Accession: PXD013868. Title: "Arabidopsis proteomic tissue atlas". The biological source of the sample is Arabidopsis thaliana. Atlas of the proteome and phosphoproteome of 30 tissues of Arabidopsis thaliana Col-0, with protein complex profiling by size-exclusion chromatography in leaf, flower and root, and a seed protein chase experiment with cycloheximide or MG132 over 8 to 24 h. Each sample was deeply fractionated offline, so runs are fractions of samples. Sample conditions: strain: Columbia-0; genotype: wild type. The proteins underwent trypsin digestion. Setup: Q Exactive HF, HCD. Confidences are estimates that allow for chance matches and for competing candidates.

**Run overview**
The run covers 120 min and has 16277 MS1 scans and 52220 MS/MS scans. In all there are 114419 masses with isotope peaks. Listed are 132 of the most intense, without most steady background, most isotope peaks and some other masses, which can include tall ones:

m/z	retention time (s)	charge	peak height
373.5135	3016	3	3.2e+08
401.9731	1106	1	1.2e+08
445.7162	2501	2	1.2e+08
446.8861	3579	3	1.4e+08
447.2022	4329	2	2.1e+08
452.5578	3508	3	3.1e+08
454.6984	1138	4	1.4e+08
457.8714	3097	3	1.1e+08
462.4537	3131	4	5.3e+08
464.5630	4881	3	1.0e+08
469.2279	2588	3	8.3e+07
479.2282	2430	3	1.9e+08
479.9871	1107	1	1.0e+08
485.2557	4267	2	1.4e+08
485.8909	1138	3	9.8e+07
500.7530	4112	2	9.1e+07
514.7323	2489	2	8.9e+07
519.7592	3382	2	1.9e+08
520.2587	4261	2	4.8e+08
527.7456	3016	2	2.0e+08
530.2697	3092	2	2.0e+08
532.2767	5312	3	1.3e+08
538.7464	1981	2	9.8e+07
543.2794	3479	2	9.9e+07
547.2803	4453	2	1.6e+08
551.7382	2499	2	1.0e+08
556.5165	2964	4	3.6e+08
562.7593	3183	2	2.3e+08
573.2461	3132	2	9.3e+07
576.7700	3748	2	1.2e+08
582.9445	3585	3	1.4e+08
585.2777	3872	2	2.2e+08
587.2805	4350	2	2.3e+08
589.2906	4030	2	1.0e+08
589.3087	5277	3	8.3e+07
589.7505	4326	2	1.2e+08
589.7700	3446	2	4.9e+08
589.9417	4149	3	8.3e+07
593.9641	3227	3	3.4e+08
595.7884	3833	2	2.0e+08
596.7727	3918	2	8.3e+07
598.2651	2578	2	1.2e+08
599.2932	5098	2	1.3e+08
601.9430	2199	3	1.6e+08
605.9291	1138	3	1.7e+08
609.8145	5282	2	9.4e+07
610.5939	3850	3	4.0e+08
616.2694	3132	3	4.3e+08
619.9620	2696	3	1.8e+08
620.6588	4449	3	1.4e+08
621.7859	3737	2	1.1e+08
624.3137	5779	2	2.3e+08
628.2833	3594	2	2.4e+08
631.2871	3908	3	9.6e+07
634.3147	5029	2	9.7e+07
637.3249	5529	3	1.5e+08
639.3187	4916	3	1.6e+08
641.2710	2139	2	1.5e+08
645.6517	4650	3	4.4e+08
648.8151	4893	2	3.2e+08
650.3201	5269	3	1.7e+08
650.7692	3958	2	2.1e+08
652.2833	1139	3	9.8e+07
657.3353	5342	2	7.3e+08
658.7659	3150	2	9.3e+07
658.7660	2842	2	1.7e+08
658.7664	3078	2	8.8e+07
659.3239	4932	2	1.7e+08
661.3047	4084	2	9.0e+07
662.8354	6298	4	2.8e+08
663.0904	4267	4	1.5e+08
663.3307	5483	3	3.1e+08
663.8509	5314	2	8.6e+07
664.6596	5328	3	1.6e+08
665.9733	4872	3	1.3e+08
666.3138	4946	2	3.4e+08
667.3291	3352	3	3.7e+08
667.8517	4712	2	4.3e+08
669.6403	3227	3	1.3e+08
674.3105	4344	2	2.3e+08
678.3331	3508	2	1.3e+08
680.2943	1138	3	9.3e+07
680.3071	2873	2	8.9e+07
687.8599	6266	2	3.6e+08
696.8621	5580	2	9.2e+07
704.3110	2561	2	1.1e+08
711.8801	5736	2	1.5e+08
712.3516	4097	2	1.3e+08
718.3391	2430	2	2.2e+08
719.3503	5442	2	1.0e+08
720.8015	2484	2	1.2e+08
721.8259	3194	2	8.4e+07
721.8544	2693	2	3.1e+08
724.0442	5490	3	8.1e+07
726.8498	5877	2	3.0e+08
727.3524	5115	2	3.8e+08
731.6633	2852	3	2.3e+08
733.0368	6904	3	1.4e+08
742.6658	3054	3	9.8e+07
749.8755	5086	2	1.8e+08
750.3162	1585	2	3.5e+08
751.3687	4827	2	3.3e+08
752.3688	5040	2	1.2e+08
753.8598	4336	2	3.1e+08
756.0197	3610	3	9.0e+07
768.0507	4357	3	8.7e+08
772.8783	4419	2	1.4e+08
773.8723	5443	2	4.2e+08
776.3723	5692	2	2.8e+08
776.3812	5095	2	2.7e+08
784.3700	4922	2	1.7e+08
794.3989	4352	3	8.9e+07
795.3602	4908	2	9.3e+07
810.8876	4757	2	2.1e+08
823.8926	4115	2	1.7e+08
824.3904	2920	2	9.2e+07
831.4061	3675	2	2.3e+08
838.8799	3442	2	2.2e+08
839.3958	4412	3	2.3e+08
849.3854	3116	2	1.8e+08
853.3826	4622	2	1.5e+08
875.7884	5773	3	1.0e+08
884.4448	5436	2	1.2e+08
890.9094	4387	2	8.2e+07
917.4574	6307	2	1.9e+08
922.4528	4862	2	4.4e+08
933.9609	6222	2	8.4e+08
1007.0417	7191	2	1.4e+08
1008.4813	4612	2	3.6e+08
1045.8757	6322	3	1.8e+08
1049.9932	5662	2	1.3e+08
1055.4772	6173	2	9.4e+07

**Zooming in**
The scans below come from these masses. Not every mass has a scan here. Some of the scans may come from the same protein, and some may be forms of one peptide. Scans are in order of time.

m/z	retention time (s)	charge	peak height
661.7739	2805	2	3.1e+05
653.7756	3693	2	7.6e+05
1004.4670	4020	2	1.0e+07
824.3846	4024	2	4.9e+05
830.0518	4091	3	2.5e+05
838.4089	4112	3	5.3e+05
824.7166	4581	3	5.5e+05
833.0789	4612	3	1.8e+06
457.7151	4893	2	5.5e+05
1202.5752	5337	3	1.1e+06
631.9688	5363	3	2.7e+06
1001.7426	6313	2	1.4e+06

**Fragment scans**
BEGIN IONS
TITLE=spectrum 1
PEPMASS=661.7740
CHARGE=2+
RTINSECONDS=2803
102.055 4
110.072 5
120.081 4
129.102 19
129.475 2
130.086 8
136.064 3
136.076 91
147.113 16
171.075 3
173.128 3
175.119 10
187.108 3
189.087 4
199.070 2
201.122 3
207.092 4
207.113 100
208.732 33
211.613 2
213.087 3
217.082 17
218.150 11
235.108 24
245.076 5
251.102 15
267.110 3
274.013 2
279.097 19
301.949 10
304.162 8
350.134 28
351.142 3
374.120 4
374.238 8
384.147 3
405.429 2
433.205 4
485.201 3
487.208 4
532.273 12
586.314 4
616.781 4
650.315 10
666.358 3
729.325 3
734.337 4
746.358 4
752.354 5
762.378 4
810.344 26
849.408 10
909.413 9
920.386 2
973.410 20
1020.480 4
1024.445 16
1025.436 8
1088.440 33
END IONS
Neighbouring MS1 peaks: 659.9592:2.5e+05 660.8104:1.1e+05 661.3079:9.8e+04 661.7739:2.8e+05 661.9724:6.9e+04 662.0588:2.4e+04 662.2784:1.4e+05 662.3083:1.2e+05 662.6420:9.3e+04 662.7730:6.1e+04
Identified fragments: 147.113 -> y1 +K, 374.238 -> y3 +NL, 650.315 -> y5 +M[Oxidation]E, 810.344 -> y6 +C[Carbamidomethyl], 973.410 -> y7 +Y, 487.208 -> y7 2+, 1088.440 -> y8 +D, 235.108 -> b2 +AY, 350.134 -> b3 +D, 129.102 -> y1-H2O, 130.086 -> y1-NH3, 586.314 -> y5-CH4SO, 909.413 -> y7-CH4SO, 207.113 -> a2, 251.102 -> YD-CO internal, 279.097 -> YD internal, 102.055 -> Imm-E, 136.076 -> Imm-Y
Top hit: AYDYC[Carbamidomethyl]M[Oxidation]ENLK, 99%

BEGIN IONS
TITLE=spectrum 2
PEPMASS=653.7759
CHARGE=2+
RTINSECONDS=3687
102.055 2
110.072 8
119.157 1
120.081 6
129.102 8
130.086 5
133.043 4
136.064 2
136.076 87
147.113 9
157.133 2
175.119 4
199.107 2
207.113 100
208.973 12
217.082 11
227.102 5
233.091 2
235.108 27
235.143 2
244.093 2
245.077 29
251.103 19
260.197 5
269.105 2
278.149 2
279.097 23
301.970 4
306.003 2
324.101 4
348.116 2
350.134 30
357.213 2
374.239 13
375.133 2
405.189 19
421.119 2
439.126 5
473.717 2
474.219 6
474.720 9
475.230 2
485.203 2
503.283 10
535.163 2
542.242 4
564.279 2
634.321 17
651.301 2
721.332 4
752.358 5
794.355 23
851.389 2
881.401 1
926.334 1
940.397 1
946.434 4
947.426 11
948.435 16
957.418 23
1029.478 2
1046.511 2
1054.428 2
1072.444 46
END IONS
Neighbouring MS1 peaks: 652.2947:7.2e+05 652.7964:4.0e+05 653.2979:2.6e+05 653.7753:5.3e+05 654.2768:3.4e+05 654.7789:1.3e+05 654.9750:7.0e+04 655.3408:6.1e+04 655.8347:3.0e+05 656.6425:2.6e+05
Against scan 1, this peptide measures about 16.00 Da lighter. Recurring here: scan 1's b2, b3, y1 and y3. Shifted by that mass: scan 1's y5 to 634.321, y6 to 794.355, y7 to 957.418, y8 to 1072.444.
Identified fragments: 147.113 -> y1 +K, 260.197 -> y2 +L, 374.239 -> y3 +N, 503.283 -> y4 +E, 634.321 -> y5 +M, 794.355 -> y6 +C[Carbamidomethyl], 957.418 -> y7 +Y, 1072.444 -> y8 +D, 235.108 -> b2 +AY, 350.134 -> b3 +D, 129.102 -> y1-H2O, 130.086 -> y1-NH3, 357.213 -> y3-NH3, 940.397 -> y7-NH3, 1054.428 -> y8-H2O, 207.113 -> a2, 244.093 -> EN internal, 251.103 -> YD-CO internal, 279.097 -> YD internal, 324.101 -> YC[Carbamidomethyl] internal, 375.133 -> MEN internal, 421.119 -> C[Carbamidomethyl]ME internal, 439.126 -> DYC[Carbamidomethyl] internal, 535.163 -> C[Carbamidomethyl]MEN internal, 102.055 -> Imm-E, 133.043 -> Imm-C(cam), 136.076 -> Imm-Y
Top hit: AYDYC[Carbamidomethyl]MENLK, 99%

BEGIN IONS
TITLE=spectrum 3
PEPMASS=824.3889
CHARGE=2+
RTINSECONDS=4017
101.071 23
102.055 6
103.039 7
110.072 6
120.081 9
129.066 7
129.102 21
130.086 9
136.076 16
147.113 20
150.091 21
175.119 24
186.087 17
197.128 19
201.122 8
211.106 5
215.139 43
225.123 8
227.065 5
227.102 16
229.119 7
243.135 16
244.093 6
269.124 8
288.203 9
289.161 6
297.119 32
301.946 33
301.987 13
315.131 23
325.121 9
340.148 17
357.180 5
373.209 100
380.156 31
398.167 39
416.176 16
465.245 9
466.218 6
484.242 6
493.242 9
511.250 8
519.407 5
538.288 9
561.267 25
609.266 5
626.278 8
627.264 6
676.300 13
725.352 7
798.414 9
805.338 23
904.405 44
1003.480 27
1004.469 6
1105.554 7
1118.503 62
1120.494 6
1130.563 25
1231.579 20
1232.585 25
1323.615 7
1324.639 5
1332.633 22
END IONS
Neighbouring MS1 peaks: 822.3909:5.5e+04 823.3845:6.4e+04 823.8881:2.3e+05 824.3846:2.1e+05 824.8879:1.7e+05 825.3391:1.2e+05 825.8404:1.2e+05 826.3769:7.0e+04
Identified fragments: 147.113 -> y1 +K, 373.209 -> y3 +PE, 561.267 -> y5 +GM, 676.300 -> y6 +D, 805.338 -> y7 +E, 904.405 -> y8 +V, 1003.480 -> y9 +V, 1118.503 -> y10 +D, 1231.579 -> y11 +L, 1332.633 -> y12 +T, 315.131 -> b3 +EGQ, 416.176 -> b4 +T, 129.102 -> y1-H2O, 130.086 -> y1-NH3, 493.242 -> y9-H2O 2+, 297.119 -> b3-H2O, 398.167 -> b4-H2O, 511.250 -> b5-H2O, 626.278 -> b6-H2O, 627.264 -> b6-NH3, 725.352 -> b7-H2O, 102.055 -> a1, 186.087 -> GQ internal, 197.128 -> TL-H2O internal, 201.122 -> LD-CO internal, 215.139 -> TL internal, 227.102 -> PE internal, 229.119 -> LD internal, 101.071 -> Imm-Q, 1232.585 -> y11 iso1
Top hit: EGQTLDVVEDGMPEK picked at isotope +1, 99%

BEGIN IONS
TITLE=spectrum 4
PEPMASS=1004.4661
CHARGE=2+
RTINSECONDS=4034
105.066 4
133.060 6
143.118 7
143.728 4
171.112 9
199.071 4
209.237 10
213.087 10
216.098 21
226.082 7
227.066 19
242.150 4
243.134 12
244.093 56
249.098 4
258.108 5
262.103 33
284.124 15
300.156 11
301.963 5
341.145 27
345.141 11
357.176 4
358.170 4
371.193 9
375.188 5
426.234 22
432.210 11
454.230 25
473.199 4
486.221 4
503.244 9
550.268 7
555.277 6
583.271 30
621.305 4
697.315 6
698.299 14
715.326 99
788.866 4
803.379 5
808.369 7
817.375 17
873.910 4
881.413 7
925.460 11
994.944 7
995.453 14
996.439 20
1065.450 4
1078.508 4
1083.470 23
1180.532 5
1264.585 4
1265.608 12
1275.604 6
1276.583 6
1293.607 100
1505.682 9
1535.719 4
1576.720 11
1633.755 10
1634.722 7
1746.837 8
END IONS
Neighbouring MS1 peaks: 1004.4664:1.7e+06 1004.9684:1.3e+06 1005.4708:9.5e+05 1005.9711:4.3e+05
Identified fragments: 133.060 -> y1 +N, 262.103 -> y2 +E, 375.188 -> y3 +I, 432.210 -> y4 +G, 503.244 -> y5 +A, 715.326 -> y7 +PD, 925.460 -> y9 +PL, 1264.585 -> y12 +HDS, 1535.719 -> y15 +SLA, 216.098 -> b2 +SQ, 345.141 -> b3 +E, 473.199 -> b4 +Q, 881.413 -> b8, 996.439 -> b9 +D, 1083.470 -> b10 +S, 1180.532 -> b11 +P, 1293.607 -> b12 +L, 1505.682 -> b14 +PD, 1576.720 -> b15 +A, 788.866 -> b15 2+, 1633.755 -> b16 +G, 817.375 -> b16 2+, 1746.837 -> b17 +I, 873.910 -> b17 2+, 244.093 -> y2-H2O, 357.176 -> y3-H2O, 486.221 -> y5-NH3, 697.315 -> y7-H2O, 698.299 -> y7-NH3, 199.071 -> b2-NH3, 1065.450 -> b10-H2O, 1275.604 -> b12-H2O, 1276.583 -> b12-NH3, 808.369 -> b16-H2O 2+, 1265.608 -> a12, 995.453 -> parent-H2O 2+, 143.118 -> GI-CO internal, 171.112 -> GI internal, 213.087 -> PD internal, 242.150 -> AGI internal, 243.134 -> IE internal, 258.108 -> QE internal, 284.124 -> PDA internal, 300.156 -> GIE internal, 341.145 -> PDAG internal, 371.193 -> AGIE internal, 454.230 -> PDAGI internal, 583.271 -> PDAGIE internal
Top hit: SQEQSLAHDSPLPDAGIEN, 99%

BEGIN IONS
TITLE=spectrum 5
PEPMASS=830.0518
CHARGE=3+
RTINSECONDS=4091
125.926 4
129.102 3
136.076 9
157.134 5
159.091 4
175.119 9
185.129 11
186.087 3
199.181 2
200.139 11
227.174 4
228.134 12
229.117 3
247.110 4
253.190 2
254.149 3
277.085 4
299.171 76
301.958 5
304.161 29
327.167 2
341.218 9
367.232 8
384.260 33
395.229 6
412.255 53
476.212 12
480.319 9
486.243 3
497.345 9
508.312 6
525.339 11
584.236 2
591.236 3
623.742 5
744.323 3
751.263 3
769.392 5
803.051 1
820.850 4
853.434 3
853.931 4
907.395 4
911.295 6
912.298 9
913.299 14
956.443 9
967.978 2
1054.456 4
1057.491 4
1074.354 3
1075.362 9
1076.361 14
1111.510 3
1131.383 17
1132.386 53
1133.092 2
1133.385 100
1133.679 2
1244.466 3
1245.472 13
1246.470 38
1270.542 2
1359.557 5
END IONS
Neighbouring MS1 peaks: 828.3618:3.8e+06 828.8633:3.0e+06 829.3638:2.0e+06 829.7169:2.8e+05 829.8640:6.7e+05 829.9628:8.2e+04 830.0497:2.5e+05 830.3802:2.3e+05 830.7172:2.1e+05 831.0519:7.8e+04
Identified fragments: 175.119 -> y1 +R, 486.243 -> y4 +HSS, 744.323 -> y6 +EE, 907.395 -> y7 +Y, 1054.456 -> y8 +F, 277.085 -> b2 +EM[Oxidation], 136.076 -> Imm-Y
Top hit: EM[Oxidation]LTQLDKETASAFYEEHSSR, 90%

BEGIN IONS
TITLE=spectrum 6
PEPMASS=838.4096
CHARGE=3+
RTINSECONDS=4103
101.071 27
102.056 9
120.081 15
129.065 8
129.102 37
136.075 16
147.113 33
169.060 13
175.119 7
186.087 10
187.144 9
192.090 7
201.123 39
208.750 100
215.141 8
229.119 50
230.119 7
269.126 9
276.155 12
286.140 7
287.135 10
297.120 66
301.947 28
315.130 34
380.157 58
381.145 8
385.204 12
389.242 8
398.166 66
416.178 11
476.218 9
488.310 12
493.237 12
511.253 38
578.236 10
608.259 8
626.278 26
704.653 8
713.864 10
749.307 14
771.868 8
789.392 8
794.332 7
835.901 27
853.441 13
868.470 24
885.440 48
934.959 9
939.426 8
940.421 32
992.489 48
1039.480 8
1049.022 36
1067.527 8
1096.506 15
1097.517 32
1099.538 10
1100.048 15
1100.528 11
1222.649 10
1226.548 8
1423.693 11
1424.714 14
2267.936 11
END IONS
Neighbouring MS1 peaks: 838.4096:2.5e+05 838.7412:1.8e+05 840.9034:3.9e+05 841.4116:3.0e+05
Identified fragments: 147.113 -> y1 +K, 276.155 -> y2 +E, 389.242 -> y3 +L, 488.310 -> y4 +V, 868.470 -> y8, 1222.649 -> y11 +PEK, 713.864 -> y13 2+ +GM[Oxidation], 835.901 -> y15 2+ +ED, 885.440 -> y16 2+ +V, 934.959 -> y17 2+ +V, 992.489 -> y18 2+ +D, 1049.022 -> y19 2+ +L, 1099.538 -> y20 2+ +T, 315.130 -> b3 +EGQ, 416.178 -> b4 +T, 129.102 -> y1-H2O, 169.060 -> b2-H2O, 297.120 -> b3-H2O, 398.166 -> b4-H2O, 511.253 -> b5-H2O, 626.278 -> b6-H2O, 1226.548 -> b12-CH4SO, 939.426 -> b18-H2O 2+, 102.056 -> a1, 287.135 -> a3, 186.087 -> GQ internal, 187.144 -> TL-CO internal, 201.123 -> LD-CO internal, 215.141 -> TL internal, 229.119 -> LD internal, 101.071 -> Imm-Q, 1100.048 -> y20 2+ iso1
Top hit: EGQTLDVVEDGM[Oxidation]PEKGPPEVLEK picked at isotope +1, 99%

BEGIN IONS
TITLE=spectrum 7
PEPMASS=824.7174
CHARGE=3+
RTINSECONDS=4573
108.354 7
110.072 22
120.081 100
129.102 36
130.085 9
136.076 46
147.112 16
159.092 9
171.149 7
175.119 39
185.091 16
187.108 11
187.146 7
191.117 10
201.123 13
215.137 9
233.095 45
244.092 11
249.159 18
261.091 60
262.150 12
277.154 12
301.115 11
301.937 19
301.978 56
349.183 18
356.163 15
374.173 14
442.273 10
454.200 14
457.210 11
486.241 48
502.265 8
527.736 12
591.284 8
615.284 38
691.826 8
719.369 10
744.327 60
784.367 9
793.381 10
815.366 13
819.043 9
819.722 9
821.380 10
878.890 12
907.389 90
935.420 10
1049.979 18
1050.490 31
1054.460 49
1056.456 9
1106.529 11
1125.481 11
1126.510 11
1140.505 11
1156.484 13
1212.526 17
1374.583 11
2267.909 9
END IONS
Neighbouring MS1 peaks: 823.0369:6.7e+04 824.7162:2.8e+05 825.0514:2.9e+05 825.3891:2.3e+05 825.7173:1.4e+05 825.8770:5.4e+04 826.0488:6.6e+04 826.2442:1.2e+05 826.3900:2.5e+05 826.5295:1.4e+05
Relative to scan 5, the neutral mass is about 16.00 Da lighter. Recurring here: that scan's y1, y4, y6, y7 and y8.
Identified fragments: 175.119 -> y1 +R, 262.150 -> y2 +S, 349.183 -> y3 +S, 486.241 -> y4 +H, 615.284 -> y5 +E, 744.327 -> y6 +E, 907.389 -> y7 +Y, 454.200 -> y7 2+, 1054.460 -> y8 +F, 527.736 -> y8 2+, 1212.526 -> y10 +SA, 821.380 -> y14 2+, 878.890 -> y15 2+ +D, 1049.979 -> y18 2+ +TQL, 1106.529 -> y19 2+ +L, 261.091 -> b2 +EM, 374.173 -> b3 +L, 356.163 -> b3-H2O, 457.210 -> b4-H2O, 1140.505 -> b20-H2O 2+, 233.095 -> a2, 819.043 -> parent-NH3 3+, 187.146 -> LT-CO internal, 215.137 -> LT internal, 110.072 -> Imm-H, 120.081 -> Imm-F, 136.076 -> Imm-Y, 1050.490 -> y18 2+ iso1
Top hit: EMLTQLDKETASAFYEEHSSR, 99%

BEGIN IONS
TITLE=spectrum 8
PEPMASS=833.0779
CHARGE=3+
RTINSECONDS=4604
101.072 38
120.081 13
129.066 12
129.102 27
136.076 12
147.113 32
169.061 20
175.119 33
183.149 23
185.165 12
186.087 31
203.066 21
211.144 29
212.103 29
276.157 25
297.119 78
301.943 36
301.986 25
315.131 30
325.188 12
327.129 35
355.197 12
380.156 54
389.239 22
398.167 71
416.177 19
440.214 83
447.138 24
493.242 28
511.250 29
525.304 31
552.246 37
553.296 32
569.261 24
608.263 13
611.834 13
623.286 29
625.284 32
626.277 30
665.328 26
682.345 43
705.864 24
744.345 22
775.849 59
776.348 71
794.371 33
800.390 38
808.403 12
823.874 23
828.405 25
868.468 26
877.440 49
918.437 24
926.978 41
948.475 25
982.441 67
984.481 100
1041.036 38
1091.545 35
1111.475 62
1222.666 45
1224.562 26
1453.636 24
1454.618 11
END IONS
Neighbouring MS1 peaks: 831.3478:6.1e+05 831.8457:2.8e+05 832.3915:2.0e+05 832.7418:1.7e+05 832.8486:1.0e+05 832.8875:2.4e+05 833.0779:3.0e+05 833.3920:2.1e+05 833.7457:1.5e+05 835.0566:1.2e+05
Identified fragments: 147.113 -> y1 +K, 276.157 -> y2 +E, 389.239 -> y3 +L, 868.468 -> y8, 1222.666 -> y11 +PEK, 611.834 -> y11 2+, 705.864 -> y13 2+ +GM, 877.440 -> y16 2+ +VED, 926.978 -> y17 2+ +V, 984.481 -> y18 2+ +D, 1041.036 -> y19 2+ +L, 1091.545 -> y20 2+ +T, 315.131 -> b3 +EGQ, 416.177 -> b4 +T, 129.102 -> y1-H2O, 169.061 -> b2-H2O, 297.119 -> b3-H2O, 398.167 -> b4-H2O, 511.250 -> b5-H2O, 626.277 -> b6-H2O, 355.197 -> PEK internal, 101.072 -> Imm-Q
Top hit: EGQTLDVVEDGMPEKGPPEVLEK picked at isotope +1, 99%

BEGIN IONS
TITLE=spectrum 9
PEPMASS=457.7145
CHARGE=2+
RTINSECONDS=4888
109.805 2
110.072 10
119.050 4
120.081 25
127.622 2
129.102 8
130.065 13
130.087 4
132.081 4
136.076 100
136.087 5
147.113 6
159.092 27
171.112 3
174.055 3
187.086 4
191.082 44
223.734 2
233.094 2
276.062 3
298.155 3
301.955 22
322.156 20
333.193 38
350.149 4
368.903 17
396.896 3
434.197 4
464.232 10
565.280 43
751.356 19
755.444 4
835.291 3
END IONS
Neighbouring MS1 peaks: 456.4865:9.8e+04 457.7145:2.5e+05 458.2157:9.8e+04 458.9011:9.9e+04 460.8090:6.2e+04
Identified fragments: -
Top hit: no peptide assigned

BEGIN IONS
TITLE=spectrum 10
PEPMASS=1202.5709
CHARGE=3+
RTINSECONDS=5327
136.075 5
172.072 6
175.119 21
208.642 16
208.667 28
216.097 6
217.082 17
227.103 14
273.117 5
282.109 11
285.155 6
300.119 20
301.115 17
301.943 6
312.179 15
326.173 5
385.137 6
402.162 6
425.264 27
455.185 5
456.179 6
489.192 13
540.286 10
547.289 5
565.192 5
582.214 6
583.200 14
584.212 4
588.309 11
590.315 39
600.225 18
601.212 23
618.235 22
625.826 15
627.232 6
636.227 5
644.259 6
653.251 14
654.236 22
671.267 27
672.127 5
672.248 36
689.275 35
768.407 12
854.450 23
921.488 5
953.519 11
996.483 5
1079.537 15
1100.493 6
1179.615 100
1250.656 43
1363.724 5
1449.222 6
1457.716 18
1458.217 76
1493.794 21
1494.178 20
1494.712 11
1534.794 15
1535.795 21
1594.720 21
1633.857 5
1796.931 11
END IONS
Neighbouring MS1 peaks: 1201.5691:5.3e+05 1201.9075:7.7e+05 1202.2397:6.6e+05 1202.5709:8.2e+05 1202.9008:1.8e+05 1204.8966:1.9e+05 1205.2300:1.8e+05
Identified fragments: 175.119 -> y1 +R, 312.179 -> y2 +H, 425.264 -> y3 +L, 540.286 -> y4 +D, 854.450 -> y7 +SQV, 953.519 -> y8 +V, 1179.615 -> y10 +PE, 590.315 -> y10 2+, 1250.656 -> y11 +A, 625.826 -> y11 2+, 1363.724 -> y12 +L, 1534.794 -> y14 +GN, 1633.857 -> y15 +V, 1796.931 -> y16 +Y, 1458.217 -> y26 2+, 217.082 -> b2 +DT, 489.192 -> b5 +TNG, 618.235 -> b6 +E, 689.275 -> b7 +A, 1449.222 -> y26-H2O 2+, 300.119 -> b3-H2O, 600.225 -> b6-H2O, 601.212 -> b6-NH3, 671.267 -> b7-H2O, 672.248 -> b7-NH3, 172.072 -> NG internal, 216.097 -> TN internal, 227.103 -> PE internal, 273.117 -> TNG internal, 285.155 -> GNL internal, 301.115 -> NGE internal, 326.173 -> PEV internal, 402.162 -> TNGE internal, 136.075 -> Imm-Y, 1535.795 -> y14 iso1
Top hit: DTTNGEAPEN[Deamidated]NAQYTTVYVGNLAPEVSQVDLHR picked at isotope +2, 35%; or DTTNGEAPENN[Deamidated]AQYTTVYVGNLAPEVSQVDLHR picked at isotope +2, 35%; or DTTNGEAPENNAQYTTVYVGNLAPEVSQVDLHR picked at isotope +3, 10%; or DTTNGEAPENNAQ[Deamidated]YTTVYVGNLAPEVSQVDLHR picked at isotope +2, 10%
Deamidation and a 13C precursor both add about 1 Da.

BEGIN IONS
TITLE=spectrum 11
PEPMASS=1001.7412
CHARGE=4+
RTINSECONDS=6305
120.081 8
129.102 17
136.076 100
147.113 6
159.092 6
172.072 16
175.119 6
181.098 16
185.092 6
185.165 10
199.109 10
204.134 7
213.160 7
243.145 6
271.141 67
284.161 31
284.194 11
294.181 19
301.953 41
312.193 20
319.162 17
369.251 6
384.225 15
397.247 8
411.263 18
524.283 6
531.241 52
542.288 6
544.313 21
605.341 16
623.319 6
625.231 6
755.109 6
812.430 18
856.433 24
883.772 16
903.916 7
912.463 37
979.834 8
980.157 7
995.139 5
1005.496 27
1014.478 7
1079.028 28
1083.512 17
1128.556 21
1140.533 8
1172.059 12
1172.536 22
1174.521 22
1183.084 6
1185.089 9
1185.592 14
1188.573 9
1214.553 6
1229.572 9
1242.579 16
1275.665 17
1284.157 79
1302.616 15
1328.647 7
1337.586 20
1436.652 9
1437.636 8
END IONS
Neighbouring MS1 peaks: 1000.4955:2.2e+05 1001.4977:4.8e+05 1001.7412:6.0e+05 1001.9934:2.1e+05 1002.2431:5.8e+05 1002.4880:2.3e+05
Identified fragments: 147.113 -> y1 +K, 204.134 -> y2 +G, 319.162 -> y3 +D, 531.241 -> y5 +PD, 1242.579 -> y11, 912.463 -> y16 2+, 1005.496 -> y17 2+ +W, 1079.028 -> y18 2+ +F, 1128.556 -> y19 2+ +V, 1185.089 -> y20 2+ +L, 1284.157 -> y22 2+ +PT, 856.433 -> y22 3+, 172.072 -> b2 +NG, 271.141 -> b3 +V, 384.225 -> b4 +L, 542.288 -> b6 +GT, 812.430 -> b9 +GNV, 1014.478 -> b11 +SD, 1174.521 -> b12 +C[Carbamidomethyl], 1337.586 -> b13 +Y, 1436.652 -> b14 +V, 129.102 -> y1-H2O, 524.283 -> b6-H2O, 243.145 -> a3, 181.098 -> PT-H2O internal, 185.165 -> VL-CO internal, 199.109 -> PT internal, 213.160 -> VL internal, 294.181 -> PTL-H2O internal, 312.193 -> PTL internal, 411.263 -> VPTL internal, 120.081 -> Imm-F, 136.076 -> Imm-Y, 159.092 -> Imm-W, 1185.592 -> y20 2+ iso1
Top hit: NGVLGTGNVSDC[Carbamidomethyl]YVPTLVFWPNELKPEKEEVPDDGK picked at isotope +1, 99%

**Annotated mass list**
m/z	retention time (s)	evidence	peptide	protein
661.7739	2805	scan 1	AYDYC[Carbamidomethyl]M[Oxidation]ENLK	K19E20.8
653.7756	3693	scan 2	AYDYC[Carbamidomethyl]MENLK	K19E20.8
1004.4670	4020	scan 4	SQEQSLAHDSPLPDAGIEN	K19E20.8
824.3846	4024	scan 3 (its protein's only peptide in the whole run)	EGQTLDVVEDGMPEK picked at isotope +1	RKF3 (rests on one peptide)
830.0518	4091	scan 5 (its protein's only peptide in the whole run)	EM[Oxidation]LTQLDKETASAFYEEHSSR	At1g17410 (rests on one peptide)
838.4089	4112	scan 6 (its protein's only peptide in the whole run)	EGQTLDVVEDGM[Oxidation]PEKGPPEVLEK picked at isotope +1	RKF3 (rests on one peptide)
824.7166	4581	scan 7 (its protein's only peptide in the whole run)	EMLTQLDKETASAFYEEHSSR	At1g17410 (rests on one peptide)
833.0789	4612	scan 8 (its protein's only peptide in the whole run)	EGQTLDVVEDGMPEKGPPEVLEK picked at isotope +1	RKF3 (rests on one peptide)
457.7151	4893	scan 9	unknown	-
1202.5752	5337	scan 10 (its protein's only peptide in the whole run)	DTTNGEAPEN[Deamidated]NAQYTTVYVGNLAPEVSQVDLHR picked at isotope +2 (uncertain)	UBP1B (rests on one peptide)
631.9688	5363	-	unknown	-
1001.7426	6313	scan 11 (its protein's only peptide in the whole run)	NGVLGTGNVSDC[Carbamidomethyl]YVPTLVFWPNELKPEKEEVPDDGK picked at isotope +1	Regulator of chromosome condensation (RCC1) family protein (A0A5S9Y3Q2) (rests on one peptide)

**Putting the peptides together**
- Scans 1, 2 and 4: 2 peptides of Uncharacterized protein At5g48960; K19E20.8 (K19E20.8, Q8W4J4). These scans cover residues 199-208 and 624-642 of its 642 residues.
- Scans 3, 6 and 8: 2 peptides of Probable LRR receptor-like serine/threonine-protein kinase RKF3 (RKF3, P93050). These scans cover residues 509-531 of its 617 residues.